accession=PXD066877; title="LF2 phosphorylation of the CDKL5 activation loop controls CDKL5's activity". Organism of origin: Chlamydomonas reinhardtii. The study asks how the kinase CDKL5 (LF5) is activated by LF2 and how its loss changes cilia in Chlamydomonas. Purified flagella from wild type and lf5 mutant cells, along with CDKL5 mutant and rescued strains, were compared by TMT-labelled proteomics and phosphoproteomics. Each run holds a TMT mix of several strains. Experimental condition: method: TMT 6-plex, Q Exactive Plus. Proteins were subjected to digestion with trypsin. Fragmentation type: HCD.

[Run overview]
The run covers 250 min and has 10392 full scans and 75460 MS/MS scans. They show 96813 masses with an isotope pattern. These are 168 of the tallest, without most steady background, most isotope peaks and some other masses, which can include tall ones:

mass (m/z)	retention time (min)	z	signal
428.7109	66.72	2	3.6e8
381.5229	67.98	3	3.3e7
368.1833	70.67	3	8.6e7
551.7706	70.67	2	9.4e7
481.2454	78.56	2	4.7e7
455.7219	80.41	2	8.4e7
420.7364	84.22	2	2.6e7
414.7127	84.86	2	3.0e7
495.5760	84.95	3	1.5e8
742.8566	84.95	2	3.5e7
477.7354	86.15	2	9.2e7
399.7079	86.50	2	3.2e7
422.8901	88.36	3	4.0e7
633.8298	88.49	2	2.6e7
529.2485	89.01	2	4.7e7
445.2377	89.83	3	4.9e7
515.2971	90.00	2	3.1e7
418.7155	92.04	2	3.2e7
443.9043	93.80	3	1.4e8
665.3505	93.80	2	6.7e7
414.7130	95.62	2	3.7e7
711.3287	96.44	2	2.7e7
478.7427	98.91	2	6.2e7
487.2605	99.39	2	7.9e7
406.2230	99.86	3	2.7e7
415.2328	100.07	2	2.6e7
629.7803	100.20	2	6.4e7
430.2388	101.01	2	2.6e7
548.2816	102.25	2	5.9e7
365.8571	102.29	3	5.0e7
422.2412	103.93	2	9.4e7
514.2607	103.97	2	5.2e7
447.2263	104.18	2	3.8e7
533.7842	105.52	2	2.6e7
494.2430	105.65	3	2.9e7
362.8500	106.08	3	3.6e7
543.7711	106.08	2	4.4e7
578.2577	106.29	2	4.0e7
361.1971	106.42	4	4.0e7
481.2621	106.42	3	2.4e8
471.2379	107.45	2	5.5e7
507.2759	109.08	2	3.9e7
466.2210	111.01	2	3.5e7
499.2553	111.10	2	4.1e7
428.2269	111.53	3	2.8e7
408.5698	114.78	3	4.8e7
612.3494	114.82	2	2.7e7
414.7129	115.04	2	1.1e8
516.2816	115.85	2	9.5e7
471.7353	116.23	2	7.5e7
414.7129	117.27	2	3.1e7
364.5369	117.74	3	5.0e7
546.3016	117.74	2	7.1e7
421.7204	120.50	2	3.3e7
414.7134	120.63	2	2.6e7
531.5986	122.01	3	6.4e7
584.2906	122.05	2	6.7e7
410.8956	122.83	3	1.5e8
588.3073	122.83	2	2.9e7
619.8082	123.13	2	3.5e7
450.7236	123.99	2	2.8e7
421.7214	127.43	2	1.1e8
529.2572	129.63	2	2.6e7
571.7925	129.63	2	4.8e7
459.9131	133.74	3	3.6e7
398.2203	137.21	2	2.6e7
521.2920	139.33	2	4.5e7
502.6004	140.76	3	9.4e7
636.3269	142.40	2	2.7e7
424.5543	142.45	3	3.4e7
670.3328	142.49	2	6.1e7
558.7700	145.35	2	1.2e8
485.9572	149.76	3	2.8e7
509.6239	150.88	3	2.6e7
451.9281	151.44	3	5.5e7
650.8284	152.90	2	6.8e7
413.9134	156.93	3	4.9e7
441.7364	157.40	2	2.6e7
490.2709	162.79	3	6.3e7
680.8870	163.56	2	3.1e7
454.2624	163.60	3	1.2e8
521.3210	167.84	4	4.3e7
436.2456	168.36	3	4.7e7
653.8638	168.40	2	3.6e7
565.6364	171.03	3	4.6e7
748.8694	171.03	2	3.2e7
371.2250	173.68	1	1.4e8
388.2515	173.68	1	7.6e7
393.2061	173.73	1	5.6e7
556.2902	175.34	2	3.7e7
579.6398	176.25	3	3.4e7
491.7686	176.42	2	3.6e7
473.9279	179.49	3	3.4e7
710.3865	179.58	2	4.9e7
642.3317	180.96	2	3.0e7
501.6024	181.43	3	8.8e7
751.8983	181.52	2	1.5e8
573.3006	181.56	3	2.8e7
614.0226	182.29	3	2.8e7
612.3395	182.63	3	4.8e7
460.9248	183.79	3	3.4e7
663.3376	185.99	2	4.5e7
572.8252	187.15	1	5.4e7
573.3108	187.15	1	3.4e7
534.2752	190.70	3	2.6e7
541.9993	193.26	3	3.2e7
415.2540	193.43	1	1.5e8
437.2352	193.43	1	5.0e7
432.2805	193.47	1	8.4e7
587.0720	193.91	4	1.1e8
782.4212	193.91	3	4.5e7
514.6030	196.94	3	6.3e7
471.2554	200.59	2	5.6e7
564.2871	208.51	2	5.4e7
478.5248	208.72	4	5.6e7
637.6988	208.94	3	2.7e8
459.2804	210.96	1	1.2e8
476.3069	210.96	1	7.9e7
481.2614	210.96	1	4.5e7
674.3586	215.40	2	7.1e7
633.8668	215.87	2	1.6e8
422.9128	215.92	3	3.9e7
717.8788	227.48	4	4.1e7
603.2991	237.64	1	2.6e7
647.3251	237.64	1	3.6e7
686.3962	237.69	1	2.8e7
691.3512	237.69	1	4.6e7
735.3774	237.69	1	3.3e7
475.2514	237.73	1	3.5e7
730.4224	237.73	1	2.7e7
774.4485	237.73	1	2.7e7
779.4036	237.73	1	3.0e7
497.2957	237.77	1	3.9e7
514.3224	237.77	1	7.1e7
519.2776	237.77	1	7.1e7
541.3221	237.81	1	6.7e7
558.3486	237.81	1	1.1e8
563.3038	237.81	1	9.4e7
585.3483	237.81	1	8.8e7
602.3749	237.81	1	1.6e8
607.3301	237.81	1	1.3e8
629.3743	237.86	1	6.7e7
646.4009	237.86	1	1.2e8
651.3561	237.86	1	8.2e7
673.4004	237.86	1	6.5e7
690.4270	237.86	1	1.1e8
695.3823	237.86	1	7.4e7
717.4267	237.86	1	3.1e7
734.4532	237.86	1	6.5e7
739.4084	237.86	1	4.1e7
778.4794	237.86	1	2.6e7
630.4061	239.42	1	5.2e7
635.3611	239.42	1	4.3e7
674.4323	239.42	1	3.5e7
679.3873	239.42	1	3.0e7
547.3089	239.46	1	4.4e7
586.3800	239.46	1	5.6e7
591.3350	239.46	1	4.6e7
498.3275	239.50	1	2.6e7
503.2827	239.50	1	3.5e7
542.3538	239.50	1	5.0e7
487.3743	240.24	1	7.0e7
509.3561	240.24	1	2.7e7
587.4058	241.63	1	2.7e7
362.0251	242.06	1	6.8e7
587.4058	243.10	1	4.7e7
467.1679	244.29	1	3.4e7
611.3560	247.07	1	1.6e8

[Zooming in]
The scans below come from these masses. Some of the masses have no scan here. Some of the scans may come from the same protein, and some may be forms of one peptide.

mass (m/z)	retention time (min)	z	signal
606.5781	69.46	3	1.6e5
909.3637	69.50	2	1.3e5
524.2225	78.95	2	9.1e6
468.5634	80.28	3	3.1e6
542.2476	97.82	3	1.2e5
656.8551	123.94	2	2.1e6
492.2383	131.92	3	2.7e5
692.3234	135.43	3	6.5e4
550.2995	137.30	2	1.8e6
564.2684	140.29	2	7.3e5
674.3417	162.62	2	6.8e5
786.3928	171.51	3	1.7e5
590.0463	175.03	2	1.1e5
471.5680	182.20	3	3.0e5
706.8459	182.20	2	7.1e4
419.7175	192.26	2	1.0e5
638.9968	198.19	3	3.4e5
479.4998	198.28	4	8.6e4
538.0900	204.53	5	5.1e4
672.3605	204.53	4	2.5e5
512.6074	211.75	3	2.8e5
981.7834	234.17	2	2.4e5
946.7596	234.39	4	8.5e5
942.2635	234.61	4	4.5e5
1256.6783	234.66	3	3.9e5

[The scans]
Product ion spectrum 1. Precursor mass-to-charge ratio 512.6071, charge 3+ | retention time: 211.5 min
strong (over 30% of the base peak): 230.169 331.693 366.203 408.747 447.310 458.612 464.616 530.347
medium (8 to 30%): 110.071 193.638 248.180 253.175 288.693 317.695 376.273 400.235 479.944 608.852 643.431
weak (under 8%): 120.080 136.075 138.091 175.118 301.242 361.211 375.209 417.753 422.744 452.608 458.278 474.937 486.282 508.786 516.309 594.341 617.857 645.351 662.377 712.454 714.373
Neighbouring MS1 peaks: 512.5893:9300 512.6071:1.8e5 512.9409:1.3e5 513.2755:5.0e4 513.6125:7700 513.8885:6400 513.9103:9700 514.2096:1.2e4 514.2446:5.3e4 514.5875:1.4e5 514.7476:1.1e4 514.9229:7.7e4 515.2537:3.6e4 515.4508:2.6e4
Fragment annotation: y1 +K[TMT6plex] (376.273); y2 +A (447.310); y3 +M[Oxidation] (594.341); b1 2+ +[TMT6plex]-R (193.638); b3 +FE (662.377); b3 2+ (331.693); y3-CH4SO (530.347); y4-CH4SO (643.431); b2-NH3 (516.309); b3-NH3 (645.351); b4-H3PO4 2+ (366.203); b5-H3PO4 2+ (422.744); p-H3PO4 3+ (479.944); F immonium (120.080); tag ion (230.169)
Interpretation: [TMT6plex]-RFES[Phospho]IM[Oxidation]AK[TMT6plex]
Confidence: 90%
Protein: 1,3-beta-glucan synthase (CHLRE_03g198200v5, A0A2K3DYT3)

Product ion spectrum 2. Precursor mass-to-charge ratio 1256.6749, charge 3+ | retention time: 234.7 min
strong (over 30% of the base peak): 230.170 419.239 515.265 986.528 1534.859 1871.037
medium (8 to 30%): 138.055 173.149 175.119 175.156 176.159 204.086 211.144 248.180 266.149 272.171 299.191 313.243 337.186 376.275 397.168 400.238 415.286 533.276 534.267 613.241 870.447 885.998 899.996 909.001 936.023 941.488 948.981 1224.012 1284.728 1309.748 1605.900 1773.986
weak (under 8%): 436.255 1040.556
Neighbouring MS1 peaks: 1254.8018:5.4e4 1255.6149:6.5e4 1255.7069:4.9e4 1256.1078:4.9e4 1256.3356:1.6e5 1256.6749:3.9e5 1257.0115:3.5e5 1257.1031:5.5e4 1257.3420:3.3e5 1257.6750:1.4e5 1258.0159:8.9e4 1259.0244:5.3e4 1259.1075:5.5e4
Fragment annotation: y1 +R (175.119); y2 +P (272.171); y3 +F (419.239); y4 +D (534.267); y8 (986.528); y11 +PLI (1309.748); y14 +PGA (1534.859); y15 +A (1605.900); y17 +PA (1773.986); y18 +P (1871.037); y18 2+ (936.023); b1 +[TMT6plex]-S[Phospho] (397.168); b3 +TN[Deamidated] (613.241); b15 2+ (948.981); b2-H3PO4 (400.238); b3-H3PO4 (515.265); b8-H3PO4 (870.447); b9-H3PO4 (941.488); b10-H3PO4 (1040.556); b15-H3PO4 2+ (899.996); int(PL) (211.144); int(PPA) (266.149); int(PPAA) (337.186); int(GK[TMT6plex]) (415.286); int(PGAPL) (436.255); tag ion (230.170)
Interpretation: [TMT6plex]-S[Phospho]TN[Deamidated]GGVAAAVMNVGK[TMT6plex]PPAAPGAPLIPILEDFPR isolated at M+1
Confidence: 90%
Protein: Uncharacterized protein (CHLRE_09g392282v5, A0A2K3DE97)

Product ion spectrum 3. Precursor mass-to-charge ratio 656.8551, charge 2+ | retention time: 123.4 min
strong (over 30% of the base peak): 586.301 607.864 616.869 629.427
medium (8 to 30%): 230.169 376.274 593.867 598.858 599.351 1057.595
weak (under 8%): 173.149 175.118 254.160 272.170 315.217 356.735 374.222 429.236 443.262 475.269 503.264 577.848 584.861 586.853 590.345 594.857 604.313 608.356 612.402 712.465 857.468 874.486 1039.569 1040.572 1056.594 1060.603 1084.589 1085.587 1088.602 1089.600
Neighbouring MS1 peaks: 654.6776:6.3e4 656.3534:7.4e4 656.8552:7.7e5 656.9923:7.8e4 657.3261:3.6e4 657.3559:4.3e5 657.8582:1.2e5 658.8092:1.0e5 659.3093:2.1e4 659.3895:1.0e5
Fragment annotation: y1 +K[TMT6plex] (376.274); y3 +PR (629.427); b2 +[TMT6plex]-SG (374.222); b3 +E (503.264); y3-NH3 (612.402); y4-H3PO4 (712.465); y4-H3PO4 2+ (356.735); b4-H3PO4 (586.301); a3 (475.269); p-H3PO4 2+ (607.864); int(PR) (254.160); tag ion (230.169)
Interpretation: [TMT6plex]-SGET[Phospho]PRK[TMT6plex]
Confidence: 25%
Protein: Uncharacterized protein (CHLRE_09g392282v5, A0A2K3DE97), if the peptide is right

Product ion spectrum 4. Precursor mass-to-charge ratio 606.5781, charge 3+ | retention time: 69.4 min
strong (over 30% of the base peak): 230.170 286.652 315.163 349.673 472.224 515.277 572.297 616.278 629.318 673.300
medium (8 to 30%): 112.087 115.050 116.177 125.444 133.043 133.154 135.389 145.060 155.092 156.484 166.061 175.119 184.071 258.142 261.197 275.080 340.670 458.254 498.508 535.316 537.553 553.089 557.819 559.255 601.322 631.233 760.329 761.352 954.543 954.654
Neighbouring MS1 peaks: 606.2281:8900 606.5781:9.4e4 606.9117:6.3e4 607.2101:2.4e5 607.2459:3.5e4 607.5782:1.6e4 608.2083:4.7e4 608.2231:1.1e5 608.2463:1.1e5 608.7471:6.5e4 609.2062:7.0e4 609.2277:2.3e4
Fragment annotation: y1 +R (175.119); b4 (458.254); b5 +G (515.277); b6 +G (572.297); b7 +G (629.318); y6-H3PO4 (472.224); y7-H3PO4 (559.255); y8-H3PO4 (616.278); y9-H3PO4 (673.300); y10-H3PO4 (760.329); a7 (601.322); int(GG) (115.050); int(GS) (145.060); int(GGC[Carbamidomethyl]) (275.080); R-NH3 immonium (112.087); C(cam) immonium (133.043); tag ion (230.170)
Interpretation: [TMT6plex]-GGGGGGGC[Carbamidomethyl]GGGSGGSGGGS[Phospho]GR
Confidence: 90%
Not ruled out: [TMT6plex]-GGGGGGGC[Carbamidomethyl]GGGSGGS[Phospho]GGGSGR 5%
The site of the modification is ambiguous.
Protein: Uncharacterized protein (CHLRE_01g003532v5, A0A2K3E4V6)

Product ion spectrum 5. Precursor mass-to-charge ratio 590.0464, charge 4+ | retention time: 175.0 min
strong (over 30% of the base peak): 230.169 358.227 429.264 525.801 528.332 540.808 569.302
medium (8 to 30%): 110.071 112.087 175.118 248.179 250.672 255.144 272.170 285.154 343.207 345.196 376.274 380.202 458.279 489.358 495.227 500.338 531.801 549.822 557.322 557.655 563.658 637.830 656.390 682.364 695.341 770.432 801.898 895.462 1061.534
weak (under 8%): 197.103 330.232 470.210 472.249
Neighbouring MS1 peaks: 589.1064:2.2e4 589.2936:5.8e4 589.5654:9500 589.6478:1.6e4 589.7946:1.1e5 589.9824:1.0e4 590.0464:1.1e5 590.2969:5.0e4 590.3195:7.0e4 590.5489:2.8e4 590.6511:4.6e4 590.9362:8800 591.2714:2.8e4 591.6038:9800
Fragment annotation: y1 +R (175.118); y2 +P (272.170); y3 +A (343.207); y4 +E (472.249); y5 +P (569.302); y5 2+ (285.154); y8 +PTQ (895.462); b1 +[TMT6plex]-Q (358.227); b2 +A (429.264); b3 +V (528.332); b4 +Q (656.390); b5 +N (770.432); y2-NH3 (255.144); y10-H3PO4 (1061.534); y12-H3PO4 2+ (637.830); y13-H3PO4 2+ (695.341); y15-H3PO4 2+ (801.898); b11-H3PO4 2+ (682.364); a1 (330.232); a3 (500.338); R-NH3 immonium (112.087); tag ion (230.169)
Interpretation: [TMT6plex]-QAVQNVDGRPS[Phospho]PTQPEAPR isolated at M+1
Confidence: 99%
Protein: 1,3-beta-glucan synthase (CHLRE_03g198200v5, A0A2K3DYT3)

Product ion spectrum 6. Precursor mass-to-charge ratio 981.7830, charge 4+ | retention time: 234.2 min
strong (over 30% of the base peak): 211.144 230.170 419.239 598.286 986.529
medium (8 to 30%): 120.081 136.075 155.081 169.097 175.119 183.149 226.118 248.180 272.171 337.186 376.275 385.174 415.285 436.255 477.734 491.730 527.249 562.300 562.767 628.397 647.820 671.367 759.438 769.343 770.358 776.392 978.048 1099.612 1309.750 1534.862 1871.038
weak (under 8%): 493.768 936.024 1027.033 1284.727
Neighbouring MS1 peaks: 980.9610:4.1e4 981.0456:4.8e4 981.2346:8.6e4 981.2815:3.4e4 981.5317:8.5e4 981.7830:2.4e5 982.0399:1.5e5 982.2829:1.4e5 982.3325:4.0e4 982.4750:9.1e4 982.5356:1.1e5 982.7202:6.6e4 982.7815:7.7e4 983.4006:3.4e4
Fragment annotation: y1 +R (175.119); y2 +P (272.171); y3 +F (419.239); y6 +LED (776.392); y8 +PI (986.529); y8 2+ (493.768); y9 +I (1099.612); y11 +PL (1309.750); y14 +PGA (1534.862); y18 (1871.038); y18 2+ (936.024); b4 (769.343); b4 2+ (385.174); b7 2+ +GGV (491.730); b8 2+ +A (527.249); b9 2+ +A (562.767); b10 2+ +A (598.286); b11 2+ +V (647.820); b13 2+ +MN (770.358); b16 2+ +VGK[TMT6plex] (1027.033); b4-H3PO4 (671.367); b16-H3PO4 2+ (978.048); int(PG) (155.081); int(PA) (169.097); int(PL-CO) (183.149); int(PL) (211.144); int(APG) (226.118); int(PPAA) (337.186); int(GK[TMT6plex]) (415.285); int(PGAPL) (436.255); int(NVGK[TMT6plex]) (628.397); F immonium (120.081); tag ion (230.170)
Interpretation: [TMT6plex]-RS[Phospho]TN[Deamidated]GGVAAAVMNVGK[TMT6plex]PPAAPGAPLIPILEDFPR isolated at M+1
Confidence: 90%
Protein: Uncharacterized protein (CHLRE_09g392282v5, A0A2K3DE97)

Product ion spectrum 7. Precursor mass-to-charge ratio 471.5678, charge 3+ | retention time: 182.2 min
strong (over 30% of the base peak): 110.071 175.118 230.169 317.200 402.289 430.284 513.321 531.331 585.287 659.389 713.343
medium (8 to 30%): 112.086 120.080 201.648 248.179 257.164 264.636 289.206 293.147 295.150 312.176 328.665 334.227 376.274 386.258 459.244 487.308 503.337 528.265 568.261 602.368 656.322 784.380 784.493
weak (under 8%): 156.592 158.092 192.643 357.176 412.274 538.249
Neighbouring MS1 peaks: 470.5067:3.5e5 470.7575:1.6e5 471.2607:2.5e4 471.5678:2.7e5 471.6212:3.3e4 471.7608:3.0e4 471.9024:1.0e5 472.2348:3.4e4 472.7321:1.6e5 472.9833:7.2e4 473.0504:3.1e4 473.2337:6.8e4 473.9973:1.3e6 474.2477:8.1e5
Fragment annotation: y1 +R (175.118); y2 +H (312.176); y2 2+ (156.592); y3 +F (459.244); b1 +[TMT6plex]-S (317.200); b2 +I (430.284); b3 +T (531.331); b4 +A (602.368); b5 +G (659.389); y1-NH3 (158.092); y2-NH3 (295.150); y4-H3PO4 (528.265); y4-H3PO4 2+ (264.636); y5-H3PO4 (585.287); y5-H3PO4 2+ (293.147); y6-H3PO4 (656.322); y6-H3PO4 2+ (328.665); y7-H3PO4 (713.343); y7-H3PO4 2+ (357.176); y8-H3PO4 (784.380); b2-H2O (412.274); b3-H2O (513.321); a1 (289.206); a2 (402.289); a3 (503.337); H immonium (110.071); R-NH3 immonium (112.086); F immonium (120.080); tag ion (230.169)
Interpretation: [TMT6plex]-SITAGAGS[Phospho]FHR
Confidence: 99%
Protein: 1,3-beta-glucan synthase (CHLRE_03g198200v5, A0A2K3DYT3)

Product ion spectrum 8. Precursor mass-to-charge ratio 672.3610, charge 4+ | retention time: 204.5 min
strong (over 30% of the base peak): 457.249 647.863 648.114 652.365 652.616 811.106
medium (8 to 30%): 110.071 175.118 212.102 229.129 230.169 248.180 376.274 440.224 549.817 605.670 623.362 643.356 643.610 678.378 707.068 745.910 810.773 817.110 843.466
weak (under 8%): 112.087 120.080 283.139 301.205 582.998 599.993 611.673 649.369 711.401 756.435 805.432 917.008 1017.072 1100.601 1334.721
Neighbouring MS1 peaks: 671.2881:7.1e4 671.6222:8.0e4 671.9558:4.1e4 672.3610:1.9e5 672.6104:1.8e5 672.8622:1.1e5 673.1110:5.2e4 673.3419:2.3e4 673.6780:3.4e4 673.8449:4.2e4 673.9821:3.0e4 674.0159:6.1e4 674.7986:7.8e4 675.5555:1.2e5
Fragment annotation: y1 +R (175.118); y5 (457.249); y5 2+ (229.129); y7 +SV (643.356); y8 +I (756.435); y9 +S (843.466); y12 +GSI (1100.601); y14 +PH (1334.721); y15 2+ +R (745.910); y19 3+ (707.068); y5-NH3 (440.224); b8-H3PO4 2+ (549.817); b15-H3PO4 2+ (917.008); b17-H3PO4 2+ (1017.072); p-H3PO4 4+ (647.863); int(PGG) (212.102); int(PGGA) (283.139); H immonium (110.071); R-NH3 immonium (112.087); tag ion (230.169); p-H3PO4 4+ M+1 (648.114)
Interpretation: [TMT6plex]-GGGS[Phospho]VGK[TMT6plex]DRPHGSISISVPGGAR
Confidence: 90%
Protein: Uncharacterized protein (CHLRE_17g700200v5, A0A2K3CNV7)

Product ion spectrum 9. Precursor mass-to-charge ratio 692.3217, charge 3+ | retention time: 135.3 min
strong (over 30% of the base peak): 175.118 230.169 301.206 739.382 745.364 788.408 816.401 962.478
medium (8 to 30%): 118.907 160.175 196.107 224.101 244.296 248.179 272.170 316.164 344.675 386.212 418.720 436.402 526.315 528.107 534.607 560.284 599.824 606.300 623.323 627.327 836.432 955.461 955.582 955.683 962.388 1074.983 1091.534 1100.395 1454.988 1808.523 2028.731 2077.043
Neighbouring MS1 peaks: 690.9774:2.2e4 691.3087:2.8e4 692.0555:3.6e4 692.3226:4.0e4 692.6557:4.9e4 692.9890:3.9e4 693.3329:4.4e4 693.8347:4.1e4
Fragment annotation: y1 +R (175.118); y4 +GPG (386.212); y7 +PQQ (739.382); y8 +P (836.432); y8 2+ (418.720); b4 (560.284); b7 +AGG (745.364); b8 +A (816.401); y10-H3PO4 (962.478); a8 (788.408); tag ion (230.169)
Interpretation: [TMT6plex]-SEGGAGGAAQGS[Phospho]PPQQGPGR
Confidence: 90%
Protein: Uncharacterized protein (CHLRE_18g749797v5, A0A2K3CNK3)

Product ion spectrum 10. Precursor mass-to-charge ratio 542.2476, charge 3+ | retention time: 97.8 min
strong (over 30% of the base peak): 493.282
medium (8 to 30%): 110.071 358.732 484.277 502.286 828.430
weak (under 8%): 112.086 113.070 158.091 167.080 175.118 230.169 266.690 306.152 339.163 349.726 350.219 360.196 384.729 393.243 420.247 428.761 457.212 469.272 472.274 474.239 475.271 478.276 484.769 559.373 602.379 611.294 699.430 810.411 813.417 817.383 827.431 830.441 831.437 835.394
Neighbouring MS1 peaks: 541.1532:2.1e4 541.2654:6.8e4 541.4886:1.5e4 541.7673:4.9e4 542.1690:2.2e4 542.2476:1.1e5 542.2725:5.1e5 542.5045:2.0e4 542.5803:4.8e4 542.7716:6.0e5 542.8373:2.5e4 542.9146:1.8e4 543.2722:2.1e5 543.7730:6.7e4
Fragment annotation: y1 +R (175.118); y4 +AGG (360.196); y5 +N (474.239); y6 +H (611.294); y6 2+ (306.152); b3 +[TMT6plex]-TGS (475.271); y1-NH3 (158.091); y5-NH3 (457.212); b7-H3PO4 (817.383); H immonium (110.071); R-NH3 immonium (112.086); tag ion (230.169)
Interpretation: [TMT6plex]-TGSS[Phospho]TGDVHNAGGR
Confidence: 45%
Not ruled out: [TMT6plex]-TGSST[Phospho]GDVHNAGGR 40%
The site of the modification is ambiguous.
Protein: 1,3-beta-glucan synthase (CHLRE_03g198200v5, A0A2K3DYT3)

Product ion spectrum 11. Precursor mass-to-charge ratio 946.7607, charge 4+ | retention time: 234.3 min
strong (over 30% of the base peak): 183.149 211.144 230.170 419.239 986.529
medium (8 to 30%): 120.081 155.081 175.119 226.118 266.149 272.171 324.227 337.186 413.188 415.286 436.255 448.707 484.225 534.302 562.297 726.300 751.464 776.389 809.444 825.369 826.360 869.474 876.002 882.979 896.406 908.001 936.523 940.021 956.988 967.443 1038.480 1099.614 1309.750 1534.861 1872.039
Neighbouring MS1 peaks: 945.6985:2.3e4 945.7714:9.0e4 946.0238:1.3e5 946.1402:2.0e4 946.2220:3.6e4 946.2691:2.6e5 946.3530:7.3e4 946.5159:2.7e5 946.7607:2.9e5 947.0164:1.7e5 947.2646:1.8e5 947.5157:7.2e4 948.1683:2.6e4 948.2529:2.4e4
Fragment annotation: y1 +R (175.119); y2 +P (272.171); y3 +F (419.239); y6 +LED (776.389); y8 +PI (986.529); y9 +I (1099.614); y11 +PL (1309.750); y14 +PGA (1534.861); b5 (726.300); b6 +V (825.369); b7 +A (896.406); b8 +A (967.443); b9 +A (1038.480); b8-H3PO4 (869.474); int(PG) (155.081); int(PL-CO) (183.149); int(PL) (211.144); int(APG) (226.118); int(PPA) (266.149); int(PLI) (324.227); int(PPAA) (337.186); int(GK[TMT6plex]) (415.286); int(PGAPL) (436.255); F immonium (120.081); tag ion (230.170)
Interpretation: [TMT6plex]-ST[Phospho]NGGVAAAVM[Oxidation]NVGK[TMT6plex]PPAAPGAPLIPILEDFPR isolated at M+2
Confidence: 40%
Not ruled out: [TMT6plex]-S[Phospho]TNGGVAAAVM[Oxidation]NVGK[TMT6plex]PPAAPGAPLIPILEDFPR isolated at M+2 30%; [TMT6plex]-S[Phospho]TNGGVAAAVM[Oxidation]N[Deamidated]VGK[TMT6plex]PPAAPGAPLIPILEDFPR isolated at M+1 15%
Protein: Uncharacterized protein (CHLRE_09g392282v5, A0A2K3DE97)

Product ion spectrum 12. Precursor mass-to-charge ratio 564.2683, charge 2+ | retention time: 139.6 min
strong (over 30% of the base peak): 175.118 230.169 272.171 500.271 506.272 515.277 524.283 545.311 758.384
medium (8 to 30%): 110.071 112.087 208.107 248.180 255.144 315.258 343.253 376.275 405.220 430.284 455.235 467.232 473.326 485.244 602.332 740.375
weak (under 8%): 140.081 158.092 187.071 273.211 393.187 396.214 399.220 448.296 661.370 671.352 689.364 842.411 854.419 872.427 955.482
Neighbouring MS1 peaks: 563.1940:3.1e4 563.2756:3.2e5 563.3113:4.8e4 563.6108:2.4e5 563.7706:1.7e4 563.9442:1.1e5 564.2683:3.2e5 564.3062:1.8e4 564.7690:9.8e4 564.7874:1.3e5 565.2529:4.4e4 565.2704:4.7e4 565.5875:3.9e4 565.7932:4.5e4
Fragment annotation: y1 +R (175.118); y2 +P (272.171); b1 +[TMT6plex]-L (343.253); b2 +S (430.284); b3 +D (545.311); b4 +G (602.332); b5 +S (689.364); y1-NH3 (158.092); y2-NH3 (255.144); y5-H3PO4 (485.244); b5-H2O (671.352); b6-H3PO4 (758.384); a1 (315.258); a5 (661.370); p-H3PO4 2+ (515.277); R-NH3 immonium (112.087); tag ion (230.169)
Interpretation: [TMT6plex]-LSDGSS[Phospho]PR
Confidence: 98%
Protein: 1,3-beta-glucan synthase (CHLRE_03g198200v5, A0A2K3DYT3)

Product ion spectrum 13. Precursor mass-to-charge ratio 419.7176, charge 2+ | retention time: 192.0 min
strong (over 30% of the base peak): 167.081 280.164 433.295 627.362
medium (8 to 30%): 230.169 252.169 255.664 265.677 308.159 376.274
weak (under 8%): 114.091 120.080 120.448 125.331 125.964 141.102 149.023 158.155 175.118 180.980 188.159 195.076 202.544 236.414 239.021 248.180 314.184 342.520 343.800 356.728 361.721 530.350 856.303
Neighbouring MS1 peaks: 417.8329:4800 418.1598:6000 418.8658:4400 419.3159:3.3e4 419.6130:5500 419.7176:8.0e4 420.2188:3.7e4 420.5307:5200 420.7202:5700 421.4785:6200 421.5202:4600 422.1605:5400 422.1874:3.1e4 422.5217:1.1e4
Fragment annotation: none made
Interpretation: unidentified

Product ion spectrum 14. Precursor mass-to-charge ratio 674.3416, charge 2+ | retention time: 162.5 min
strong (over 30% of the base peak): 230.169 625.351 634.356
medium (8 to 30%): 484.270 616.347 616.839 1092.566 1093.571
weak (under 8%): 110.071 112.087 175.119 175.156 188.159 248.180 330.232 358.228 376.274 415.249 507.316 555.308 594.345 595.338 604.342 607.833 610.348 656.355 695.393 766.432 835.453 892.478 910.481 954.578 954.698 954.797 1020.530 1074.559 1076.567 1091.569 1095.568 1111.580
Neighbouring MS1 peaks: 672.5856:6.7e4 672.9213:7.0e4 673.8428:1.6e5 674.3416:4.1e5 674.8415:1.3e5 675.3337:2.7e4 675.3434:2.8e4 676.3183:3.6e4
Fragment annotation: y1 +K[TMT6plex] (376.274); y2 +M (507.316); y3 +S (594.345); y4 +T (695.393); y5 +A (766.432); b1 +[TMT6plex]-Q (358.228); b2 +G (415.249); y6-H3PO4 (835.453); y7-H3PO4 (892.478); b3-H3PO4 (484.270); b4-H3PO4 (555.308); b5-H3PO4 (656.355); a1 (330.232); p-H3PO4 2+ (625.351); tag ion (230.169)
Interpretation: [TMT6plex]-QGS[Phospho]ATSMK[TMT6plex]
Confidence: 99%
Protein: Uncharacterized protein (CHLRE_01g003532v5, A0A2K3E4V6)

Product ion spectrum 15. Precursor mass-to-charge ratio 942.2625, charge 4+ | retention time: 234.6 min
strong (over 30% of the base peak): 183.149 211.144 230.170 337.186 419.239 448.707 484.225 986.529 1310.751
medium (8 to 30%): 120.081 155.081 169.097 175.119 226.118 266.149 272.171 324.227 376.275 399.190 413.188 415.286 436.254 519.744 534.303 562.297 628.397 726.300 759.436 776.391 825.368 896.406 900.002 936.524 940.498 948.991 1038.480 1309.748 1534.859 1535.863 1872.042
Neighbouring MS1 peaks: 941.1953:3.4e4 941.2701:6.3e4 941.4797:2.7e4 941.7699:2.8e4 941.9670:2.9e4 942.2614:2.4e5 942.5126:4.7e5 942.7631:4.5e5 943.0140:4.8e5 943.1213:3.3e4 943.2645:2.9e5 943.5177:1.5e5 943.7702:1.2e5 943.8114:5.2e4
Fragment annotation: y1 +R (175.119); y2 +P (272.171); y3 +F (419.239); y6 +LED (776.391); y8 +PI (986.529); y11 +PLI (1309.748); y14 +PGA (1534.859); b5 (726.300); b6 +V (825.368); b7 +A (896.406); b9 +AA (1038.480); b9-H3PO4 (940.498); int(APG) (226.118); int(PPA) (266.149); int(PLI) (324.227); int(PPAA) (337.186); int(PGAPL) (436.254); int(NVGK[TMT6plex]) (628.397); F immonium (120.081); tag ion (230.170); y11 M+1 (1310.751); y14 M+1 (1535.863)
Interpretation: [TMT6plex]-ST[Phospho]NGGVAAAVMNVGK[TMT6plex]PPAAPGAPLIPILEDFPR
Confidence: 55%
Not ruled out: [TMT6plex]-S[Phospho]TNGGVAAAVMNVGK[TMT6plex]PPAAPGAPLIPILEDFPR 35%
The site of the modification is ambiguous.
Protein: Uncharacterized protein (CHLRE_09g392282v5, A0A2K3DE97)

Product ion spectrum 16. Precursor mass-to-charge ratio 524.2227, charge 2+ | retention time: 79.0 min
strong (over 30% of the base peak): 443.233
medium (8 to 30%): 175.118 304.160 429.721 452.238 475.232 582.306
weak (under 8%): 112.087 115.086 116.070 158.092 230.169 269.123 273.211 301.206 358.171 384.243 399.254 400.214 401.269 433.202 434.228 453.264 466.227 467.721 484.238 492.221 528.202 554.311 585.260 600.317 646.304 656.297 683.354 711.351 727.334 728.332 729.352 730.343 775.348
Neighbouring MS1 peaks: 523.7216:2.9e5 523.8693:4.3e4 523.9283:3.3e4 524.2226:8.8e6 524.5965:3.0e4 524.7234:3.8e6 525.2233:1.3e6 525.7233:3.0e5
Fragment annotation: none made
Interpretation: no reliable match

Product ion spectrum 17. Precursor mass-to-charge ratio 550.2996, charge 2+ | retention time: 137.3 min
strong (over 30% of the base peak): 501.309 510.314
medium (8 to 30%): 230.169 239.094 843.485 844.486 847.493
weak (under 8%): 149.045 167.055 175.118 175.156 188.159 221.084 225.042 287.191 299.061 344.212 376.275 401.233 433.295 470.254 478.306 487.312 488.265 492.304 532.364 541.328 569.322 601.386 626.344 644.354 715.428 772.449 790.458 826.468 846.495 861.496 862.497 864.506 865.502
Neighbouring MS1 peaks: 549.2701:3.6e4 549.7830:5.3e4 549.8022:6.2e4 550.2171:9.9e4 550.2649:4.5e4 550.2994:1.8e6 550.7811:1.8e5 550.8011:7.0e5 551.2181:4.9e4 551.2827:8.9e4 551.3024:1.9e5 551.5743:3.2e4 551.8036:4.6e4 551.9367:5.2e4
Fragment annotation: y1 +K[TMT6plex] (376.275); y2 +G (433.295); y3 +V (532.364); b1 +[TMT6plex]-G (287.191); b2 +G (344.212); b3 +G (401.233); y4-H3PO4 (601.386); y6-H3PO4 (715.428); b4-H3PO4 (470.254); b5-H3PO4 (569.322); b6-H3PO4 (626.344); p-H3PO4 2+ (501.309); tag ion (230.169)
Interpretation: [TMT6plex]-GGGS[Phospho]VGK[TMT6plex]
Confidence: 99%
Protein: Uncharacterized protein (CHLRE_17g700200v5, A0A2K3CNV7)

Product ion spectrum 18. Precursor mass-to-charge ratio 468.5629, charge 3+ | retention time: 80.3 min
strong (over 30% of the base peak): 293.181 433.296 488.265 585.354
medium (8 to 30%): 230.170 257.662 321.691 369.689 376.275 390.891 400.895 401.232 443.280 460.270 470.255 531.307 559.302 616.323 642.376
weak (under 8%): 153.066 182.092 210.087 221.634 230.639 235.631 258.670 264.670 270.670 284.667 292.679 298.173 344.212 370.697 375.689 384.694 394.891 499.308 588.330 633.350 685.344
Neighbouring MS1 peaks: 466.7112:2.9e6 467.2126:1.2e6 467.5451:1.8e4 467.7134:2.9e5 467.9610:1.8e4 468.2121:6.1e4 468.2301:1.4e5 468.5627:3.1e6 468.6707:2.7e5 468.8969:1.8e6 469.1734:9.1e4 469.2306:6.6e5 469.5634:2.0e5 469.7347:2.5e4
Fragment annotation: none made
Interpretation: unassigned

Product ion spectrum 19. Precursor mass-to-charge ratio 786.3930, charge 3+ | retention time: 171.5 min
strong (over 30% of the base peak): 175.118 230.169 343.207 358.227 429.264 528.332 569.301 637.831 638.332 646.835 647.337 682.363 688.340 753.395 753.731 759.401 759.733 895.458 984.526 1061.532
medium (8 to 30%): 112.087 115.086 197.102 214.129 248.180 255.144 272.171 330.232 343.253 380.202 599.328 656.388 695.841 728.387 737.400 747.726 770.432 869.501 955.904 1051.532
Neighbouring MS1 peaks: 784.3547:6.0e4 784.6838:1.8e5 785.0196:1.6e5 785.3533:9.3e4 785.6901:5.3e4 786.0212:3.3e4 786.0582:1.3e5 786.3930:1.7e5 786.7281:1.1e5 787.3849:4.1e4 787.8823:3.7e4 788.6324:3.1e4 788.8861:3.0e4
Fragment annotation: y1 +R (175.118); y2 +P (272.171); y3 +A (343.207); y5 +PE (569.301); y8 +PTQ (895.458); b1 +[TMT6plex]-Q (358.227); b2 +A (429.264); b3 +V (528.332); b4 +Q (656.388); b5 +N (770.432); b6 +V (869.501); b7 +D (984.526); b9 2+ +GR (599.328); y2-NH3 (255.144); y10-H3PO4 (1061.532); y12-H3PO4 2+ (637.831); b11-H3PO4 2+ (682.363); a1 (330.232); p-H3PO4 3+ (753.395); int(GR) (214.129); R-NH3 immonium (112.087); tag ion (230.169); y12-H3PO4 2+ M+1 (638.332); p-H3PO4 3+ M+1 (753.731)
Interpretation: [TMT6plex]-QAVQNVDGRPS[Phospho]PTQPEAPR isolated at M+1
Confidence: 99%
Protein: 1,3-beta-glucan synthase (CHLRE_03g198200v5, A0A2K3DYT3)

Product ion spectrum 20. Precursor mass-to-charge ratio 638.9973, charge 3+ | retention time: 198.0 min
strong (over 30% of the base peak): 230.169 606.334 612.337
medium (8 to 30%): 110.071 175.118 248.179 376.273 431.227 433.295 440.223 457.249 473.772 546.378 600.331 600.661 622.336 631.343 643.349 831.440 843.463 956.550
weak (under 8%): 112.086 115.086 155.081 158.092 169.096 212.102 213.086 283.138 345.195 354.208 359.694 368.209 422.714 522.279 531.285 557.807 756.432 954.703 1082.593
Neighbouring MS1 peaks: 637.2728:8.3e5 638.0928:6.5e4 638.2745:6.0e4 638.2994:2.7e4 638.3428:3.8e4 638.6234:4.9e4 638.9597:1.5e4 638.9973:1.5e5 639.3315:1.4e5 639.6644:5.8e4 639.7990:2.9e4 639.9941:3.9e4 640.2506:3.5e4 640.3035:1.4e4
Compared with scan 8, the neutral mass is about 771.44 Da lighter. Shared peaks include scan 8's y1, y5, y7, y8 and y9.
Fragment annotation: y1 +R (175.118); y5 (457.249); y7 +SV (643.349); y8 +I (756.432); y9 +S (843.463); y10 +I (956.550); b1 +[TMT6plex]-D (345.195); b4 2+ +RPH (368.209); y1-NH3 (158.092); y5-NH3 (440.223); y12-H3PO4 (1082.593); b4-NH3 2+ (359.694); b6-H3PO4 2+ (431.227); b8-H3PO4 2+ (531.285); b10-H3PO4 2+ (631.343); p-H3PO4 3+ (606.334); int(PG) (155.081); int(PGG) (212.102); int(PGGA) (283.138); H immonium (110.071); R-NH3 immonium (112.086); tag ion (230.169)
Interpretation: [TMT6plex]-DRPHGS[Phospho]ISISVPGGAR
Confidence: 99%
Protein: Uncharacterized protein (CHLRE_17g700200v5, A0A2K3CNV7)

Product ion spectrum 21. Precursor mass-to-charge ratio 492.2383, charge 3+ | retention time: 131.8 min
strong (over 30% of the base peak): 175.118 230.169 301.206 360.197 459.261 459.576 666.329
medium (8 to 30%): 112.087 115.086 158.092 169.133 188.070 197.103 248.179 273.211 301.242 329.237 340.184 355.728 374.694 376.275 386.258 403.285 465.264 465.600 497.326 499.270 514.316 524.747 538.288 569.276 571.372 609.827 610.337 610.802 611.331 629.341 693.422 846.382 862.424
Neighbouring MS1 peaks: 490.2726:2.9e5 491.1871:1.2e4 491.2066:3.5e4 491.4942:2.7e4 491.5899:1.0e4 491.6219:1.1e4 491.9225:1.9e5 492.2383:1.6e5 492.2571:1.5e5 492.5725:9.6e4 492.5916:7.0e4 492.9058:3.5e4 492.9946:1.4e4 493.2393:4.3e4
Fragment annotation: y1 +R (175.118); y4 +GAG (360.197); y6 2+ +YR (340.184); b1 +[TMT6plex]-V (329.237); b2 +G (386.258); b3 +Q (514.316); b4 +D (629.341); y1-NH3 (158.092); y5-NH3 (499.270); y7-H3PO4 2+ (374.694); y10-H3PO4 2+ (524.747); b4-H2O (611.331); a1 (301.242); p-H3PO4 3+ (459.576); R-NH3 immonium (112.087); tag ion (230.169)
Interpretation: [TMT6plex]-VGQDS[Phospho]YRGAGR
Confidence: 99%
Protein: Uncharacterized protein (CHLRE_12g511750v5, A8IKV8)

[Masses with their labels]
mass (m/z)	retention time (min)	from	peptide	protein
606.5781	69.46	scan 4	[TMT6plex]-GGGGGGGC[Carbamidomethyl]GGGSGGSGGGS[Phospho]GR (site uncertain)	Uncharacterized protein (A0A2K3E4V6)
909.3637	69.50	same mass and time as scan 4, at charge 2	[TMT6plex]-GGGGGGGC[Carbamidomethyl]GGGSGGSGGGS[Phospho]GR (site uncertain)	Uncharacterized protein (A0A2K3E4V6)
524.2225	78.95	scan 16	unassigned	-
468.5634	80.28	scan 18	unassigned	-
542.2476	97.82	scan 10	[TMT6plex]-TGSS[Phospho]TGDVHNAGGR (site uncertain)	1,3-beta-glucan synthase (A0A2K3DYT3)
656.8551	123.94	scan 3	[TMT6plex]-SGET[Phospho]PRK[TMT6plex] (only a guess)	Uncharacterized protein (A0A2K3DE97), if the peptide is right
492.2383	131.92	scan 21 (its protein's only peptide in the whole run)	[TMT6plex]-VGQDS[Phospho]YRGAGR	Uncharacterized protein (A8IKV8) (rests on one peptide)
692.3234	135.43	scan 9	[TMT6plex]-SEGGAGGAAQGS[Phospho]PPQQGPGR	Uncharacterized protein (A0A2K3CNK3)
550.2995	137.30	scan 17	[TMT6plex]-GGGS[Phospho]VGK[TMT6plex]	Uncharacterized protein (A0A2K3CNV7)
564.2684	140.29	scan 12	[TMT6plex]-LSDGSS[Phospho]PR	1,3-beta-glucan synthase (A0A2K3DYT3)
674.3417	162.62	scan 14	[TMT6plex]-QGS[Phospho]ATSMK[TMT6plex]	Uncharacterized protein (A0A2K3E4V6)
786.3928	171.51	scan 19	[TMT6plex]-QAVQNVDGRPS[Phospho]PTQPEAPR isolated at M+1	1,3-beta-glucan synthase (A0A2K3DYT3)
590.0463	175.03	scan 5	[TMT6plex]-QAVQNVDGRPS[Phospho]PTQPEAPR isolated at M+1	1,3-beta-glucan synthase (A0A2K3DYT3)
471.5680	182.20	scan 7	[TMT6plex]-SITAGAGS[Phospho]FHR	1,3-beta-glucan synthase (A0A2K3DYT3)
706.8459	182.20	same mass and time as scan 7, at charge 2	[TMT6plex]-SITAGAGS[Phospho]FHR	1,3-beta-glucan synthase (A0A2K3DYT3)
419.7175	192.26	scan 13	unassigned	-
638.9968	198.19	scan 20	[TMT6plex]-DRPHGS[Phospho]ISISVPGGAR	Uncharacterized protein (A0A2K3CNV7)
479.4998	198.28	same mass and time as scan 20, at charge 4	[TMT6plex]-DRPHGS[Phospho]ISISVPGGAR	Uncharacterized protein (A0A2K3CNV7)
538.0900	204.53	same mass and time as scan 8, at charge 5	[TMT6plex]-GGGS[Phospho]VGK[TMT6plex]DRPHGSISISVPGGAR	Uncharacterized protein (A0A2K3CNV7)
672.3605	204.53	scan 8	[TMT6plex]-GGGS[Phospho]VGK[TMT6plex]DRPHGSISISVPGGAR	Uncharacterized protein (A0A2K3CNV7)
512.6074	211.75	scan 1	[TMT6plex]-RFES[Phospho]IM[Oxidation]AK[TMT6plex]	1,3-beta-glucan synthase (A0A2K3DYT3)
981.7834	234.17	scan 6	[TMT6plex]-RS[Phospho]TN[Deamidated]GGVAAAVMNVGK[TMT6plex]PPAAPGAPLIPILEDFPR isolated at M+1	Uncharacterized protein (A0A2K3DE97)
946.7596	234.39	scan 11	[TMT6plex]-ST[Phospho]NGGVAAAVM[Oxidation]NVGK[TMT6plex]PPAAPGAPLIPILEDFPR isolated at M+2 (modification uncertain)	Uncharacterized protein (A0A2K3DE97)
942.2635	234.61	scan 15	[TMT6plex]-ST[Phospho]NGGVAAAVMNVGK[TMT6plex]PPAAPGAPLIPILEDFPR (site uncertain)	Uncharacterized protein (A0A2K3DE97)
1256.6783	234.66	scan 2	[TMT6plex]-S[Phospho]TN[Deamidated]GGVAAAVMNVGK[TMT6plex]PPAAPGAPLIPILEDFPR isolated at M+1	Uncharacterized protein (A0A2K3DE97)

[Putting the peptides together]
- Scans 1, 5, 7, 10, 12 and 19: 5 peptides of 1,3-beta-glucan synthase (CHLRE_03g198200v5, A0A2K3DYT3). These scans cover residues 14-32, 231-238, 494-501, 1557-1570 and 2039-2049 of its 3455 residues.
- Scans 2, 6, 11 and 15: 2 peptides of Uncharacterized protein (CHLRE_09g392282v5, A0A2K3DE97). These scans cover residues 330-363 of its 4165 residues. Scan 3 may belong here too.
- Scans 4 and 14: 2 peptides of Uncharacterized protein (CHLRE_01g003532v5, A0A2K3E4V6). These scans cover residues 1480-1487 and 1512-1532 of its 1817 residues.
- Scans 8, 17 and 20: 3 peptides of Uncharacterized protein (CHLRE_17g700200v5, A0A2K3CNV7). These scans cover residues 16-38 of its 539 residues.